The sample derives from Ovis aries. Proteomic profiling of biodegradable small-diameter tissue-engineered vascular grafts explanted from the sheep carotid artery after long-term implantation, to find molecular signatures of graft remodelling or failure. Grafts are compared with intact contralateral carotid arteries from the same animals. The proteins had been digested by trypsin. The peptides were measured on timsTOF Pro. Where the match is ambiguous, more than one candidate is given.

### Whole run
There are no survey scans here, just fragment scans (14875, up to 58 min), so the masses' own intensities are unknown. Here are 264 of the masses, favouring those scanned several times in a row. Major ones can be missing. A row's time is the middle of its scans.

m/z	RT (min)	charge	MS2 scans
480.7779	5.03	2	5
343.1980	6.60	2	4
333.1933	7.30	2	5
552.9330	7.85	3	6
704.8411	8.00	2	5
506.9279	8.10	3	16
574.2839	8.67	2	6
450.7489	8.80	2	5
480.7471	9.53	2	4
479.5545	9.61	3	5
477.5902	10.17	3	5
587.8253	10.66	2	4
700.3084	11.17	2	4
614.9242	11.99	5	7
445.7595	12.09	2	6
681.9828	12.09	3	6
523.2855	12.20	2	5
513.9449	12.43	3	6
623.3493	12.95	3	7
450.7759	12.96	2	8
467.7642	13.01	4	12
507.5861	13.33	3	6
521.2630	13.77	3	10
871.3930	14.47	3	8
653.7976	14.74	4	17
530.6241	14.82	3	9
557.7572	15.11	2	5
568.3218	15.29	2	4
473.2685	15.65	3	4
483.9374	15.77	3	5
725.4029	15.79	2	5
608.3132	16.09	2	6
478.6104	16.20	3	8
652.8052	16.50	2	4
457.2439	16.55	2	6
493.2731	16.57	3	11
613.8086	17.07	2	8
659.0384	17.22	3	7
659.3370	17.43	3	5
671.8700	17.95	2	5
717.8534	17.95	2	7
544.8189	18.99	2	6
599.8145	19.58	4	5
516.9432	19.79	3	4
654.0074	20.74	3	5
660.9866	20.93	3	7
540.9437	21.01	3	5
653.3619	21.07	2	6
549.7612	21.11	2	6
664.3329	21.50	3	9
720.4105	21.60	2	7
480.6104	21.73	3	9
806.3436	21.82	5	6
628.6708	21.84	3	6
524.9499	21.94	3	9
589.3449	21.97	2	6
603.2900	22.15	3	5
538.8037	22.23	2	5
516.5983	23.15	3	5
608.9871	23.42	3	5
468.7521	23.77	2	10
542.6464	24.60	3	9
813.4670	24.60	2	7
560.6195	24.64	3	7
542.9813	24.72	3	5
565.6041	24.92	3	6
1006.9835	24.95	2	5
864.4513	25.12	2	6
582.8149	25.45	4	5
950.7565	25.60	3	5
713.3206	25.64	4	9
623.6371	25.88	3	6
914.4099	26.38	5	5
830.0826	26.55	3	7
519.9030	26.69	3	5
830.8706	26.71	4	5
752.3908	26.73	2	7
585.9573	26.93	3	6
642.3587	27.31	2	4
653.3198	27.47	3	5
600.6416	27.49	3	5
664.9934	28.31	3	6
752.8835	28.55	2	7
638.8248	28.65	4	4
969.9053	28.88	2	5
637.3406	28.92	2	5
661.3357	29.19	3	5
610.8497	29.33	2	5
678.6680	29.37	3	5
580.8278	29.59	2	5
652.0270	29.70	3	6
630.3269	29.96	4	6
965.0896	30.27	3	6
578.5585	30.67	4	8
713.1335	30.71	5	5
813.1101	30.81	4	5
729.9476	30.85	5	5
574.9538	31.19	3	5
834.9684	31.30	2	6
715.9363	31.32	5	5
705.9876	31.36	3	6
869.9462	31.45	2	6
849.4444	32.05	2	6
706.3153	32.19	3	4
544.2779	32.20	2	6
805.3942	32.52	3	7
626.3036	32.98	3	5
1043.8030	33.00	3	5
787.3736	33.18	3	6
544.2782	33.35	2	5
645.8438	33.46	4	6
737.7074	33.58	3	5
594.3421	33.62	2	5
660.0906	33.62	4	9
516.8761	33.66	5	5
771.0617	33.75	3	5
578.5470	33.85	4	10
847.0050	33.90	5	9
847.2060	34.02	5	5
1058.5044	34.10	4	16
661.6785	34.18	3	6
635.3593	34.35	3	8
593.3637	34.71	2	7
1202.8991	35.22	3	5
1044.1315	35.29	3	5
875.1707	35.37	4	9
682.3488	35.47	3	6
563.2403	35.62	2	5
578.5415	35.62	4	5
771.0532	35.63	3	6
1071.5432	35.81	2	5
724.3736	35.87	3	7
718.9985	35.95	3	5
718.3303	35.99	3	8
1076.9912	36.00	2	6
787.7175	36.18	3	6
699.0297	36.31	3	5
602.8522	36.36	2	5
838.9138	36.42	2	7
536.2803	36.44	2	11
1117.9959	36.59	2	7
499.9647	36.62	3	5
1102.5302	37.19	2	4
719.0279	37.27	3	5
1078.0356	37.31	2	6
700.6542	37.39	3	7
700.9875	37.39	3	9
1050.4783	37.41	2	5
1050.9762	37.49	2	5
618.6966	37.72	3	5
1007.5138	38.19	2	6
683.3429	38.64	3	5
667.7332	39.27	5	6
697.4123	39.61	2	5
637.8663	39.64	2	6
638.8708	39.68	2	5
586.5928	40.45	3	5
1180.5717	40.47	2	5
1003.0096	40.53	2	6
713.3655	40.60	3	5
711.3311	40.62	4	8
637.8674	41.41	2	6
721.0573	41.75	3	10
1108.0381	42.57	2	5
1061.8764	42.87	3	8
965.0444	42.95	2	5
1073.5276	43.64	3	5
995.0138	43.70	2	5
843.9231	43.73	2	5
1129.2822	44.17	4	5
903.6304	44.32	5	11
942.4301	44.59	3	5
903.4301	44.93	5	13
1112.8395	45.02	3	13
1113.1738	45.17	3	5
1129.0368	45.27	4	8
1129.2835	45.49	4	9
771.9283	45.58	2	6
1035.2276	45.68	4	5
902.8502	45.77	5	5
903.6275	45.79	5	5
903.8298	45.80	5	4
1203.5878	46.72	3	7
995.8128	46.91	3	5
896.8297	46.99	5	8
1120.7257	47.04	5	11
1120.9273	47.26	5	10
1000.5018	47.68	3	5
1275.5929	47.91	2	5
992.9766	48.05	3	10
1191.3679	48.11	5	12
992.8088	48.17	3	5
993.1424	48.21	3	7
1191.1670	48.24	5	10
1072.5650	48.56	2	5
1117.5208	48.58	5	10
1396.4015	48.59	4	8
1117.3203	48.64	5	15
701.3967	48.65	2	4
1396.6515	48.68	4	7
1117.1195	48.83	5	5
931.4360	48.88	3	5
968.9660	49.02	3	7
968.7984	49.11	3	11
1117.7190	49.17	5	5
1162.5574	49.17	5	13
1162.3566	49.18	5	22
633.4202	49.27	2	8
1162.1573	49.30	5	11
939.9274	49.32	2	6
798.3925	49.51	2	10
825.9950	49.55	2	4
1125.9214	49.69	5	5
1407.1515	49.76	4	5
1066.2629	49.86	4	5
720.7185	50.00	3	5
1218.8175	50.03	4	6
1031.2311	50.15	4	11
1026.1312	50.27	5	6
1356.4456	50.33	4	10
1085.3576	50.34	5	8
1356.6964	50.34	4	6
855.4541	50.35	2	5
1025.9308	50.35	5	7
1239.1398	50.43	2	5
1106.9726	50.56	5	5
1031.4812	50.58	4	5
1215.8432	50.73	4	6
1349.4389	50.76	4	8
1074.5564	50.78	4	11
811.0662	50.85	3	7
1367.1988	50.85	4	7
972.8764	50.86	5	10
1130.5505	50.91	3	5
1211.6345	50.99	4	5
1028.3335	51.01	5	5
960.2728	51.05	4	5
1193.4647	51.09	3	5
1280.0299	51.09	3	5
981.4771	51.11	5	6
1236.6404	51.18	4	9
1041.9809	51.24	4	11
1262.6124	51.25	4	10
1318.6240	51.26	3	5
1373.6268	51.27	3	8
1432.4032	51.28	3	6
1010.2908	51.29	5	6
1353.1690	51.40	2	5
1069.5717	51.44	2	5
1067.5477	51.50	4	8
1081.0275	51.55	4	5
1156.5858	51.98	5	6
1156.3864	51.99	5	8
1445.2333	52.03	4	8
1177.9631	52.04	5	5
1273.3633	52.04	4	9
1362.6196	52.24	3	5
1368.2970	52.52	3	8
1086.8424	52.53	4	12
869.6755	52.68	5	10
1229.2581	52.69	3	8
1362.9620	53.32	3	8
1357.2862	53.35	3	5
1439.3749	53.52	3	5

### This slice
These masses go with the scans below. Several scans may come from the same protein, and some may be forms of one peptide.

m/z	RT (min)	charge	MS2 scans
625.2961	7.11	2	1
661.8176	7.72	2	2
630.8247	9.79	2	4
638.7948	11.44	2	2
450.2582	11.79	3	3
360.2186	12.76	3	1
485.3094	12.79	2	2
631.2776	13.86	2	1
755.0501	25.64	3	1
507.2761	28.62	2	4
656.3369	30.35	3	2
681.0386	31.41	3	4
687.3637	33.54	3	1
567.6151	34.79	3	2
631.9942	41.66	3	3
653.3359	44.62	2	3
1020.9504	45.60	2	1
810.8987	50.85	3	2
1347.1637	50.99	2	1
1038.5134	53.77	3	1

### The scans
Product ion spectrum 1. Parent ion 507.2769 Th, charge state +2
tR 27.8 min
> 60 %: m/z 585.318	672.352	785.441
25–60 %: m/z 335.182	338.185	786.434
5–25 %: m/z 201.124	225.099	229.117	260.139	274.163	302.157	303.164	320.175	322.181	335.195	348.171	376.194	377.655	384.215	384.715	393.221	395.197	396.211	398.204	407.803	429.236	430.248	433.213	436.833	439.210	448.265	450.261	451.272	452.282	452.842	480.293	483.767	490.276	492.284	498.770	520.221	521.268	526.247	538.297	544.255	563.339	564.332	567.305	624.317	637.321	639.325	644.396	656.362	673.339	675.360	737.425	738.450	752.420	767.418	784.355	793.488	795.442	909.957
Candidate peptides:
  DILSHLGMK - almost certain, 98%
From: Uncharacterized protein (A0AC11BDH1)
Assignments:
448.265	y_4
585.318	y_5
672.352	y_6
785.441	y_7
393.221	y_7²⁺
229.117	b_2
429.236	b_4
430.248	y_4-H2O
767.418	y_7-H2O
384.215	y_7-H2O²⁺
201.124	a_2
498.770	precursor-NH3²⁺
302.157	int LGM
320.175	int LSH-H2O
338.185	int LSH
439.210	int HLGM

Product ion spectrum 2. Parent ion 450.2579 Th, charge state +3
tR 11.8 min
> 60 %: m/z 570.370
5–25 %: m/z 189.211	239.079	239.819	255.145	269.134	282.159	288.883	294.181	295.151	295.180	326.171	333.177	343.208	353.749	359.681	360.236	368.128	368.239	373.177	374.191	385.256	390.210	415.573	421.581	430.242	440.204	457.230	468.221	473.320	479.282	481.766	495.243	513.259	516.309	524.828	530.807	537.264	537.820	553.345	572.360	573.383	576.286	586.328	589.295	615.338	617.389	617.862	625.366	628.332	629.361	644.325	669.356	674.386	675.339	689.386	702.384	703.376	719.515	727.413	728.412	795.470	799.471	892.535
Candidate peptides:
  NWRPPQPIKGR - almost certain, 99%
From: Carbonic anhydrase (CA3, A0A6P3YN32)
Assignments:
360.236	y_3
473.320	y_4
570.370	y_5
892.535	y_8
524.828	y_9²⁺
617.862	y_10²⁺
457.230	b_3
326.171	b_5²⁺
343.208	y_3-NH3
553.345	y_5-NH3
516.309	y_9-NH3²⁺
440.204	b_3-NH3
537.264	b_4-NH3
269.134	b_4-NH3²⁺

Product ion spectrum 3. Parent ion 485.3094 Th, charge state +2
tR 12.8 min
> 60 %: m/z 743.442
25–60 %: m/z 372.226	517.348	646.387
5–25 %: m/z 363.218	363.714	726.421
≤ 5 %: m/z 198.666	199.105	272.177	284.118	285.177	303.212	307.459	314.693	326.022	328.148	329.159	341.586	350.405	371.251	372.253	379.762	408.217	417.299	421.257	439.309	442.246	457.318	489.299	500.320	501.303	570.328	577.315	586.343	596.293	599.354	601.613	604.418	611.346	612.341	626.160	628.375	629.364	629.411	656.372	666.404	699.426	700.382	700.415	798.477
Candidate peptides:
  LIPETLKR - almost certain, 98%
From: Uncharacterized protein (A0AC11BDH1)
Assignments:
303.212	y_2
517.348	y_4
646.387	y_5
743.442	y_6
372.226	y_6²⁺
500.320	y_4-NH3
628.375	y_5-H2O
629.364	y_5-NH3
314.693	y_5-H2O²⁺
726.421	y_6-NH3
363.218	y_6-H2O²⁺
363.714	y_6-NH3²⁺

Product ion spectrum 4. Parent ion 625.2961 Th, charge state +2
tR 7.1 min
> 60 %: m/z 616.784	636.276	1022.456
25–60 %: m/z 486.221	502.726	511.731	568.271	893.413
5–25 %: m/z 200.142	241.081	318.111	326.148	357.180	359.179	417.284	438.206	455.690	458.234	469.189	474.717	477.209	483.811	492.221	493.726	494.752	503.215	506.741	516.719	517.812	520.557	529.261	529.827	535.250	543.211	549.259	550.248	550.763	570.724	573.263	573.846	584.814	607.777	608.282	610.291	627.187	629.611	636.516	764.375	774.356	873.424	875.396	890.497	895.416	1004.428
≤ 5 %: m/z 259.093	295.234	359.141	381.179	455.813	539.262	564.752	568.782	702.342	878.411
Candidate peptides:
  NIEEKSGMEGR - almost certain, 99%
From: Troponin I, cardiac muscle (JEQ12_011382, A0A835ZRY3)
Assignments:
492.221	y_4
636.276	y_6
764.375	y_7
893.413	y_8
1022.456	y_9
511.731	y_9²⁺
568.271	y_10²⁺
357.180	b_3
486.221	b_4
875.396	y_8-H2O
438.206	y_8-H2O²⁺
1004.428	y_9-H2O
502.726	y_9-H2O²⁺
503.215	y_9-NH3²⁺
469.189	b_4-NH3
200.142	a_2
616.784	precursor-NH3²⁺
241.081	int EE-H2O
259.093	int EE
318.111	int GME

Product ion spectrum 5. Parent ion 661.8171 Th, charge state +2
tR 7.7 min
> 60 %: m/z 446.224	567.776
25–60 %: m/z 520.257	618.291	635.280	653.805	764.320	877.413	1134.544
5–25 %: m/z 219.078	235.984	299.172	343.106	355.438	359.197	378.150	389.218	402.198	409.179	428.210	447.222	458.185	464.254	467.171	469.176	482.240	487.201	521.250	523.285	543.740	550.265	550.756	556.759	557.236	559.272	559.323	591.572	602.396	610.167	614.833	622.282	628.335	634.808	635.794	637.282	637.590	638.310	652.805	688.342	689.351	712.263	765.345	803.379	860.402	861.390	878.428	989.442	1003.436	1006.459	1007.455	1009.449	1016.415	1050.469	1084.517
Candidate peptides:
  STKELEDMNQK - almost certain, 99%
From: Troponin I, cardiac muscle (JEQ12_011382, A0A835ZRY3)
Assignments:
389.218	y_3
520.257	y_4
635.280	y_5
764.320	y_6
877.413	y_7
1006.459	y_8
1134.544	y_9
567.776	y_9²⁺
618.291	y_10²⁺
446.224	b_4
688.342	b_6
803.379	b_7
402.198	b_7²⁺
989.442	y_8-NH3
559.272	y_9-NH3²⁺
299.172	b_3-H2O
428.210	b_4-H2O
652.805	precursor-H2O²⁺
487.201	int ELED
1007.455	y_8 13C

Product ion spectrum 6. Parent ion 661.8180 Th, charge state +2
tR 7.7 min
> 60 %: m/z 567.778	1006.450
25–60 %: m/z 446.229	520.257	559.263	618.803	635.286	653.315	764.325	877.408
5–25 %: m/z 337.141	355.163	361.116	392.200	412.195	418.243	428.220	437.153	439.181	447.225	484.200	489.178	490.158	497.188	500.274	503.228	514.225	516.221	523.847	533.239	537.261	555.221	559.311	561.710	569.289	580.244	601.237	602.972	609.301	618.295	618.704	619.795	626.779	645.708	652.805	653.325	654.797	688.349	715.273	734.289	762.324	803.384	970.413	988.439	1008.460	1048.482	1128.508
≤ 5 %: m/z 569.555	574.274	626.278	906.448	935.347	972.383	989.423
The same precursor as scan 5 and at about the same time. The peaks in common include scan 5's b_7, y_4, y_5, y_6, y_7, y_8, y_9²⁺ and y_10²⁺.
Candidate peptides:
  STKELEDMNQK - almost certain, 99%
From: Troponin I, cardiac muscle (JEQ12_011382, A0A835ZRY3)
Assignments:
520.257	y_4
635.286	y_5
764.325	y_6
877.408	y_7
1006.450	y_8
567.778	y_9²⁺
618.295	y_10²⁺
446.229	b_4
559.311	b_5
688.349	b_6
803.384	b_7
1048.482	b_9
503.228	y_4-NH3
988.439	y_8-H2O
989.423	y_8-NH3
559.263	y_9-NH3²⁺
609.301	y_10-H2O²⁺
428.220	b_4-H2O
516.221	b_9-NH3²⁺
580.244	b_10-NH3²⁺
652.805	precursor-H2O²⁺
653.315	precursor-NH3²⁺
361.116	int DMN
489.178	int DMNQ
490.158	int EDMN
500.274	int KELE

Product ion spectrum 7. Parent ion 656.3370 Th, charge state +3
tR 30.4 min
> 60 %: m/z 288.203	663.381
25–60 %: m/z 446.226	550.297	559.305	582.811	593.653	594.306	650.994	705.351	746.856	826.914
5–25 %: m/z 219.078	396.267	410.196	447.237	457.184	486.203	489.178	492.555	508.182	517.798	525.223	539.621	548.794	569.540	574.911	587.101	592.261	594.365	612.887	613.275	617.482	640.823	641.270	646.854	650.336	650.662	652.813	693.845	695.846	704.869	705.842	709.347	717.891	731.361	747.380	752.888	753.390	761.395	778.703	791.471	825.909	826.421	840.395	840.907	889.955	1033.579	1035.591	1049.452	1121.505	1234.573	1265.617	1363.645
Against scan 6, this peptide measures about 644.37 Da heavier. Shared peaks include that scan's b_4 and b_5. Moved by the same mass, divided by the ion's charge: that scan's y_9²⁺ to 889.955 (y_14²⁺ here).
Candidate peptides:
  STKELEDMNQKLFDLR - almost certain, 99%
From: Troponin I, cardiac muscle (JEQ12_011382, A0A835ZRY3)
Assignments:
288.203	y_2
550.297	y_4
663.381	y_5
791.471	y_6
1033.579	y_8
582.811	y_9²⁺
761.395	y_12²⁺
825.909	y_13²⁺
889.955	y_14²⁺
446.226	b_4
559.305	b_5
652.813	b_11²⁺
709.347	b_12²⁺
840.395	b_14²⁺
695.846	y_11-H2O²⁺
752.888	y_12-NH3²⁺
650.336	precursor-H2O³⁺
650.662	precursor-NH3³⁺
489.178	int DMNQ
650.994	precursor-NH3³⁺ 13C
753.390	y_12-NH3²⁺ 13C

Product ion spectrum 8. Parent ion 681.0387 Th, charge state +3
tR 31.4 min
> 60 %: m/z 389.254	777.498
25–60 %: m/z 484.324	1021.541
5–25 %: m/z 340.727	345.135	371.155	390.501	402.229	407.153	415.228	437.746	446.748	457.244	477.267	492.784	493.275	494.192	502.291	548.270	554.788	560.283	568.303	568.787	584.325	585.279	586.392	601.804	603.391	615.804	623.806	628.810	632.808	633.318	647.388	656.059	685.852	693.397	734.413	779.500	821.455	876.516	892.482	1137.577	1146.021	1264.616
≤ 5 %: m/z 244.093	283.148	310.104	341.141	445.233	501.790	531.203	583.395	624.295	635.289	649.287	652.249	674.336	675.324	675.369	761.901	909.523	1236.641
Candidate peptides:
  LRTLYSSAENEPPVPLVR - almost certain, 99%
From: Carbonic anhydrase (CA3, A0A6P3YN32)
Assignments:
583.395	y_5
340.727	y_6²⁺
777.498	y_7
389.254	y_7²⁺
484.324	b_4
647.388	b_5
734.413	b_6
821.455	b_7
892.482	b_8
446.748	b_8²⁺
1021.541	b_9
1264.616	b_11
632.808	b_11²⁺
501.790	y_9-H2O²⁺
502.291	y_9-NH3²⁺
402.229	b_7-H2O²⁺
437.746	b_8-H2O²⁺
623.806	b_11-H2O²⁺
624.295	b_11-NH3²⁺
675.369	precursor-NH3³⁺
244.093	int EN
603.391	int PPVPLV

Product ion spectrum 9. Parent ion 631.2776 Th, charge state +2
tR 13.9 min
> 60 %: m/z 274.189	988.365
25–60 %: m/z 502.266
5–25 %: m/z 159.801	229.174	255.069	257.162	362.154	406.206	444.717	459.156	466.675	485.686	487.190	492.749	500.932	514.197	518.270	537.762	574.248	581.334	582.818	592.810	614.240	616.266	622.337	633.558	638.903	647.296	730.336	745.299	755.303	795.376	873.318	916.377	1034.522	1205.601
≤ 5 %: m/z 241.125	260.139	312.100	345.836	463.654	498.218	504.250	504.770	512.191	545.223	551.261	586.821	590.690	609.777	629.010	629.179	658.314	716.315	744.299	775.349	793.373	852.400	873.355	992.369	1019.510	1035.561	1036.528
Candidate peptides:
  C(pyrocam)DVTREEDVR - about even, 50%
From: Hydroxysteroid 17-beta dehydrogenase 14 (HSD17B14, A0AC11C305), if the peptide is right
Assignments:
274.189	y_2
647.296	y_5
502.266	y_8²⁺
459.156	b_4
744.299	b_6
873.355	b_7
988.365	b_8
257.162	y_2-NH3
551.261	y_9-NH3²⁺
485.686	b_8-H2O²⁺

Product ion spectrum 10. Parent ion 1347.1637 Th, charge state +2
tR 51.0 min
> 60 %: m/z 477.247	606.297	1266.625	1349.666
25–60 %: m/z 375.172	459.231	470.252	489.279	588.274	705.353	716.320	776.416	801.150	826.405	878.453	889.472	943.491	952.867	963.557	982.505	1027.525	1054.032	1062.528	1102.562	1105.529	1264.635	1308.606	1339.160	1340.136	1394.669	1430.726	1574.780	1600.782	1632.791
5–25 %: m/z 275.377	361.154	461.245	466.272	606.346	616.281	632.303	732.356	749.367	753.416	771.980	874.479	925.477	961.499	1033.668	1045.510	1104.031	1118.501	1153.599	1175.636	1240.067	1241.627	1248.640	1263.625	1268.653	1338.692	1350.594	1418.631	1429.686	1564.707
Candidate peptides: unassigned

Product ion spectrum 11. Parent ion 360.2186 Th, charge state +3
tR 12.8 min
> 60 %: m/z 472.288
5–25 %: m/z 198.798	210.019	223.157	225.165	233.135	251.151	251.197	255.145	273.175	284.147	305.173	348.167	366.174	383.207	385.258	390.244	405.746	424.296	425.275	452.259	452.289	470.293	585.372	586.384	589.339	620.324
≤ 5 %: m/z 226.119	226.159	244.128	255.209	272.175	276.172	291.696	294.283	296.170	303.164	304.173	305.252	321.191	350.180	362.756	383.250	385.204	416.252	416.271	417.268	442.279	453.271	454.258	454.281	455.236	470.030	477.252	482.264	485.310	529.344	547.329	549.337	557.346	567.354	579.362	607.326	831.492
Candidate peptides:
  HIDKLSLPR - almost certain, 99%
From: Uncharacterized protein (A0AC11BDH1)
Assignments:
272.175	y_2
385.258	y_3
472.288	y_4
585.372	y_5
251.151	b_2
366.174	b_3
255.145	y_2-NH3
454.281	y_4-H2O
567.354	y_5-H2O
405.746	y_7-H2O²⁺
348.167	b_3-H2O
477.252	b_4-NH3
589.339	b_5-H2O
223.157	a_2
244.128	int DK

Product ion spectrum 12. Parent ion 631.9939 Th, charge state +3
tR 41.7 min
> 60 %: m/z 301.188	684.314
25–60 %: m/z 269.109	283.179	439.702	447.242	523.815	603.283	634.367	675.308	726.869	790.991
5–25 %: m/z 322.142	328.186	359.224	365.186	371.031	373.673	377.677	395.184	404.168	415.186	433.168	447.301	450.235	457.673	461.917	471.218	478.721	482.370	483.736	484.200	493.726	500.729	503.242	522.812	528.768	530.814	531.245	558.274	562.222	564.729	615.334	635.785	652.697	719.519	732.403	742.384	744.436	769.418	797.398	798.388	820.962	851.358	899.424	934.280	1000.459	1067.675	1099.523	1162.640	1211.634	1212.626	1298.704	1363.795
Candidate peptides:
  HMYVFGDFRDVLIPGK - highly likely, 90%
From: Endoplasmic reticulum resident protein 44 (JEQ12_008984, A0A6P3E5U3)
Assignments:
301.188	y_3
522.812	y_9²⁺
269.109	b_2
531.245	b_4
684.314	b_11²⁺
797.398	b_13²⁺
283.179	y_3-H2O
675.308	b_11-H2O²⁺
404.168	a_3
503.242	a_4
328.186	int DVL

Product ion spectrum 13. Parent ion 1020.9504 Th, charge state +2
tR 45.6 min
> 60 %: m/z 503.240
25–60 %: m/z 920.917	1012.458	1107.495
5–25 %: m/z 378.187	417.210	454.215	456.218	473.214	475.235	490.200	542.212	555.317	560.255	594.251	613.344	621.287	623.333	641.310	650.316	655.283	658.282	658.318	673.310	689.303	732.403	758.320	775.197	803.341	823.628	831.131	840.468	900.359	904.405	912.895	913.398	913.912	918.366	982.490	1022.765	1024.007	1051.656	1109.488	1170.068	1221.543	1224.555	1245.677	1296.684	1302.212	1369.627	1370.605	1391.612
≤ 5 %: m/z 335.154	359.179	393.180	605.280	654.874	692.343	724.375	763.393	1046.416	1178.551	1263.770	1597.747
Candidate peptides:
  EAPFNNFNPSC(cam)LFPAC(cam)R - highly likely, 90%
From: Carbonic anhydrase (CA3, A0A6P3YN32)
Assignments:
335.154	y_2
503.240	y_4
650.316	y_5
763.393	y_6
1107.495	y_9
1221.543	y_10
920.917	y_15²⁺
1391.612	b_12
655.283	b_6-H2O
803.341	b_7-NH3
1012.458	precursor-NH3²⁺
473.214	int PFNN
605.280	int PSC(cam)LF

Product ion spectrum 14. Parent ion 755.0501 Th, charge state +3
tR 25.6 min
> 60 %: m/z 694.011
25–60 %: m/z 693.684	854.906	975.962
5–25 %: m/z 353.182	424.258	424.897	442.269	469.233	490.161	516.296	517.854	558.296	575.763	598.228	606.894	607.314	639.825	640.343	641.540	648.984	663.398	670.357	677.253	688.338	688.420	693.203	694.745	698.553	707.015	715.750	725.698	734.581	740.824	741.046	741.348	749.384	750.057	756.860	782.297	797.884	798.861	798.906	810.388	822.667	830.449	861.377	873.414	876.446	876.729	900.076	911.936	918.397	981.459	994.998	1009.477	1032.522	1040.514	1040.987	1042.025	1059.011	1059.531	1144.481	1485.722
Candidate peptides:
  AIKELDEWYARQDEQLQK - highly likely, 90%
From: Clathrin light chain (JEQ12_009029, A0A6P7DN83)
Assignments:
558.296	y_9²⁺
639.825	y_10²⁺
854.906	y_13²⁺
975.962	y_15²⁺
693.684	y_16³⁺
442.269	b_4
994.998	b_16²⁺
1059.011	b_17²⁺
424.258	b_4-H2O
1485.722	b_12-H2O
749.384	precursor-NH3³⁺

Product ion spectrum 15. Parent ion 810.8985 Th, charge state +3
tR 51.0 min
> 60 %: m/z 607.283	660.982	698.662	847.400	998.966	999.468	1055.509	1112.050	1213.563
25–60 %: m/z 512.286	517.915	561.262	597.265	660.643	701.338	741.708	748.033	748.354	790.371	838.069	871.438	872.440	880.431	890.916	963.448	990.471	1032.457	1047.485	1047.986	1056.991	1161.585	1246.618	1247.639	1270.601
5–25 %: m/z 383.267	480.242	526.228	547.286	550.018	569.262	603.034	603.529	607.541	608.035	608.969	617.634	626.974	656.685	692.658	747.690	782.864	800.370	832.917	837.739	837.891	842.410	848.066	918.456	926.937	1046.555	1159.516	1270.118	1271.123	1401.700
Candidate peptides: no peptide assigned

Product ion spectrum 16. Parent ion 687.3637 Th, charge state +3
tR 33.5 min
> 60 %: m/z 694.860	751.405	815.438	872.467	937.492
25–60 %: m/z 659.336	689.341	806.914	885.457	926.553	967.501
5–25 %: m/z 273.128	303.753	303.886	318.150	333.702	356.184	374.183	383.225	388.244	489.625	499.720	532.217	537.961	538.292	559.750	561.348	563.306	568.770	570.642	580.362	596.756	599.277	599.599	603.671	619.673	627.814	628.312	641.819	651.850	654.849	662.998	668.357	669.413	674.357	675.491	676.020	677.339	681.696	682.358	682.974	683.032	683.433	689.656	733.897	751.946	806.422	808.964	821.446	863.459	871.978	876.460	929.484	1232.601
Candidate peptides:
  SVMLQIAATELEKEEGRR - highly likely, 90%
From: Troponin I, cardiac muscle (JEQ12_011382, A0A835ZRY3)
Assignments:
388.244	y_3
659.336	y_11²⁺
694.860	y_12²⁺
751.405	y_13²⁺
815.438	y_14²⁺
871.978	y_15²⁺
937.492	y_16²⁺
318.150	b_3
628.312	y_5-H2O
885.457	y_7-H2O
806.422	y_14-H2O²⁺
806.914	y_14-NH3²⁺
863.459	y_15-NH3²⁺
681.696	precursor-NH3³⁺

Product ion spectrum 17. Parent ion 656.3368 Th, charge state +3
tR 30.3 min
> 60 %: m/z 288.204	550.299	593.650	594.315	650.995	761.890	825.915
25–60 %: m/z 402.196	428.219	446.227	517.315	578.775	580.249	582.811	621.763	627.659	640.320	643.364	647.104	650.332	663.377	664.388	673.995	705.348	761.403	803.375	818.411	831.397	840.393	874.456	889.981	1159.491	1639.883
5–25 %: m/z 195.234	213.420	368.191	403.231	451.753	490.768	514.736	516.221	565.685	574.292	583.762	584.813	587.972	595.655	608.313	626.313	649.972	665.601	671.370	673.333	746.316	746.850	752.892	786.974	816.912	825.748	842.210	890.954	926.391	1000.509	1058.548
Same precursor as scan 7 and at about the same time. Recurring here: scan 7's b_4, b_14²⁺, y_2, y_4, y_5, y_9²⁺, y_12²⁺ and y_13²⁺.
Candidate peptides:
  STKELEDMNQKLFDLR - almost certain, 99%
From: Troponin I, cardiac muscle (JEQ12_011382, A0A835ZRY3)
Assignments:
288.204	y_2
403.231	y_3
550.299	y_4
663.377	y_5
582.811	y_9²⁺
640.320	y_10²⁺
761.403	y_12²⁺
825.915	y_13²⁺
446.227	b_4
803.375	b_7
402.196	b_7²⁺
840.393	b_14²⁺
451.753	y_7-NH3²⁺
574.292	y_9-NH3²⁺
752.892	y_12-NH3²⁺
816.912	y_13-H2O²⁺
428.219	b_4-H2O
516.221	b_9-NH3²⁺
1159.491	b_10-NH3
580.249	b_10-NH3²⁺
831.397	b_14-H2O²⁺
650.332	precursor-H2O³⁺
517.315	int QKLF

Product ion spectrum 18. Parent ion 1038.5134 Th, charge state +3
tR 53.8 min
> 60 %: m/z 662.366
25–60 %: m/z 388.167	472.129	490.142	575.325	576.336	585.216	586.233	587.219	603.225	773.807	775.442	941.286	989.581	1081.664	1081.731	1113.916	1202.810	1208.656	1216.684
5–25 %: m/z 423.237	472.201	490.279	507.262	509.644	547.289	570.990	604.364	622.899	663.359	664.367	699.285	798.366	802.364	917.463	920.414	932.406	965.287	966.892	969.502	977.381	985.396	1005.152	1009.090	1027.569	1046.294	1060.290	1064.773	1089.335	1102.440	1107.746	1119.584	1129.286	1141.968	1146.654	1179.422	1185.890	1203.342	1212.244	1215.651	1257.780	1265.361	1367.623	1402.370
Candidate peptides:
  C(cam)N(-nh3)MTLLFSFAQAVAC(cam)AEAGVTLISPFVGR - about even, 40%
From: Transaldolase (JEQ12_011412, A0A6P7DAS7), if the peptide is right
Assignments:
575.325	y_5
662.366	y_6
775.442	y_7
989.581	y_9
1216.684	y_12
490.142	b_4
603.225	b_5
1367.623	b_12
664.367	y_13-H2O²⁺
472.129	b_4-H2O
585.216	b_5-H2O
699.285	b_6-NH3
932.406	b_8-H2O

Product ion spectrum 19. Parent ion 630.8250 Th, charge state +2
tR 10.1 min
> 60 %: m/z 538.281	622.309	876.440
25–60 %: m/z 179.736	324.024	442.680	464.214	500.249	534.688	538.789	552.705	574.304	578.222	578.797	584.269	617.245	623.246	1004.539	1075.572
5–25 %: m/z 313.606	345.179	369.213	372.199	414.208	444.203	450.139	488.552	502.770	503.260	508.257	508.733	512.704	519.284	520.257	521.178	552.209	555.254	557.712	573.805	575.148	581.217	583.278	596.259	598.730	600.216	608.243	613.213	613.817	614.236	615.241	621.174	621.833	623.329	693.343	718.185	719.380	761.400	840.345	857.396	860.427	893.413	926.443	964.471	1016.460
Candidate peptides:
  NAAKDEIDSAVK - almost certain, 99%
From: Tryptophan--tRNA ligase, cytoplasmic (JEQ12_008054, A0A835ZYM2)
Assignments:
519.284	y_5
761.400	y_7
876.440	y_8
1004.539	y_9
502.770	y_9²⁺
1075.572	y_10
538.281	y_10²⁺
573.805	y_11²⁺
500.249	b_5
857.396	b_8
372.199	y_7-H2O²⁺
926.443	b_9-H2O
464.214	b_9-NH3²⁺
621.833	precursor-H2O²⁺
622.309	precursor-NH3²⁺

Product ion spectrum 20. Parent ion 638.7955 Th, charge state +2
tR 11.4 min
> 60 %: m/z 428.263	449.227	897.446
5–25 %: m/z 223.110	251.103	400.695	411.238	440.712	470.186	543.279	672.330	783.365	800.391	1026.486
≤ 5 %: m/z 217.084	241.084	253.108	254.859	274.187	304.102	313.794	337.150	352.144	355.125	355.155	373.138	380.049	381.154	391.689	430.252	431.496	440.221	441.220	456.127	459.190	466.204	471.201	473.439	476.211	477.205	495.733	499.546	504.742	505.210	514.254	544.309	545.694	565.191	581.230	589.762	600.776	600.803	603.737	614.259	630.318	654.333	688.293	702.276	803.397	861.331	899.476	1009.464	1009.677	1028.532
Candidate peptides:
  SYEPQEDPGVR - almost certain, 99%
From: Transaldolase (JEQ12_011412, A0A6P7DAS7)
Assignments:
274.187	y_2
428.263	y_4
543.279	y_5
672.330	y_6
800.391	y_7
400.695	y_7²⁺
897.446	y_8
449.227	y_8²⁺
1026.486	y_9
251.103	b_2
477.205	b_4
411.238	y_4-NH3
654.333	y_6-H2O
783.365	y_7-NH3
391.689	y_7-H2O²⁺
440.221	y_8-H2O²⁺
440.712	y_8-NH3²⁺
1009.464	y_9-NH3
504.742	y_9-H2O²⁺
459.190	b_4-H2O
223.110	a_2
352.144	a_3
355.125	int QED-H2O
373.138	int QED
470.186	int PQED

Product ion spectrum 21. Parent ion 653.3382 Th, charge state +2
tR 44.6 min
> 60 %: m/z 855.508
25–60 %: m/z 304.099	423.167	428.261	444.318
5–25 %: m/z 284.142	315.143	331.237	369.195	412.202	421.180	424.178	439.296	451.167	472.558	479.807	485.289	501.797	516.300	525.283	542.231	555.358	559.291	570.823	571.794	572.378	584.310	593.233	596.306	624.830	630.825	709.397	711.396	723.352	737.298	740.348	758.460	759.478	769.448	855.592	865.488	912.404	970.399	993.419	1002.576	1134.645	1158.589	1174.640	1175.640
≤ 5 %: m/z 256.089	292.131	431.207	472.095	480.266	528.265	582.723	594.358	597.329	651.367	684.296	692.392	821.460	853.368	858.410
Candidate peptides:
  MGDFPWQIAIK - almost certain, 99%
From: Complement factor I (CFI, A0AC11CI71)
Assignments:
331.237	y_3
444.318	y_4
572.378	y_5
758.460	y_6
855.508	y_7
428.261	y_7²⁺
1002.576	y_8
501.797	y_8²⁺
1174.640	y_10
304.099	b_3
451.167	b_4
555.358	y_5-NH3
412.202	int PWQ
431.207	int FPW
525.283	int PWQI

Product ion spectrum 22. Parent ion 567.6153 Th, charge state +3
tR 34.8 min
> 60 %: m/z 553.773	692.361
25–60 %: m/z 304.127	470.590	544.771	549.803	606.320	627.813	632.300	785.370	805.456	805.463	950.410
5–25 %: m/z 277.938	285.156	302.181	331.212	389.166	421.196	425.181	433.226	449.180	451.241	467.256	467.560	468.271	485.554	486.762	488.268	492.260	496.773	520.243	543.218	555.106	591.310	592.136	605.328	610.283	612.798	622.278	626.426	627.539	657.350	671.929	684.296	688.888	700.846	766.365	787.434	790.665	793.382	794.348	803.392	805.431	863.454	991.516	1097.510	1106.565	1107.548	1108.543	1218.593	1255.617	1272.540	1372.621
Candidate peptides:
  VANYFDWISHHVGR - almost certain, 99%
From: Complement factor I (CFI, A0AC11CI71)
Assignments:
331.212	y_3
468.271	y_4
605.328	y_5
692.361	y_6
805.431	y_7
991.516	y_8
1106.565	y_9
553.773	y_9²⁺
285.156	b_3
451.241	y_4-NH3
787.434	y_7-H2O
544.771	y_9-H2O²⁺
425.181	int NYF
449.180	int FDW

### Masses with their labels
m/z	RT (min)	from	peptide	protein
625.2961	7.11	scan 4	NIEEKSGMEGR	Troponin I, cardiac muscle (A0A835ZRY3)
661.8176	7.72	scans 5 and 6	STKELEDMNQK	Troponin I, cardiac muscle (A0A835ZRY3)
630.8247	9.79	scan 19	NAAKDEIDSAVK	Tryptophan--tRNA ligase, cytoplasmic (A0A835ZYM2)
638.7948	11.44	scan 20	SYEPQEDPGVR	Transaldolase (A0A6P7DAS7)
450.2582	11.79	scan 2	NWRPPQPIKGR	CA3
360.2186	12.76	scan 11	HIDKLSLPR	Uncharacterized protein (A0AC11BDH1)
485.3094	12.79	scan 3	LIPETLKR	Uncharacterized protein (A0AC11BDH1)
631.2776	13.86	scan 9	C(pyrocam)DVTREEDVR (uncertain)	HSD17B14, if the peptide is right
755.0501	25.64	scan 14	AIKELDEWYARQDEQLQK	Clathrin light chain (A0A6P7DN83)
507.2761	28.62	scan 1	DILSHLGMK	Uncharacterized protein (A0AC11BDH1)
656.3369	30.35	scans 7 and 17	STKELEDMNQKLFDLR	Troponin I, cardiac muscle (A0A835ZRY3)
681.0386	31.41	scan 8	LRTLYSSAENEPPVPLVR	CA3
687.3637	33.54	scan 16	SVMLQIAATELEKEEGRR	Troponin I, cardiac muscle (A0A835ZRY3)
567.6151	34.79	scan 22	VANYFDWISHHVGR	CFI
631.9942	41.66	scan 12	HMYVFGDFRDVLIPGK	Endoplasmic reticulum resident protein 44 (A0A6P3E5U3)
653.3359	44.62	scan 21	MGDFPWQIAIK	CFI
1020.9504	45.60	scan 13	EAPFNNFNPSC(cam)LFPAC(cam)R	CA3
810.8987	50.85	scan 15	unassigned	-
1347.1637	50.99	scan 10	unassigned	-
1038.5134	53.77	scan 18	C(cam)N(-nh3)MTLLFSFAQAVAC(cam)AEAGVTLISPFVGR (only a guess)	Transaldolase (A0A6P7DAS7), if the peptide is right

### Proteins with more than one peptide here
- Scans 1, 3 and 11: 3 peptides of Uncharacterized protein (A0AC11BDH1). These scans cover residues 346-353, 362-370 and 381-389 of its 475 residues.
- Scans 2, 8 and 13: 3 peptides of Carbonic anhydrase (CA3, A0A6P3YN32). These scans cover residues 172-188 and 225-253 of its 260 residues.
- Scans 4, 5, 6, 7, 16 and 17: 4 peptides of Troponin I, cardiac muscle (JEQ12_011382, A0A835ZRY3). These scans cover residues 233-250, 302-317 and 377-387 of its 395 residues.
- Scans 21 and 22: 2 peptides of Complement factor I (CFI, A0AC11CI71). These scans cover residues 419-429 and 632-645 of its 653 residues.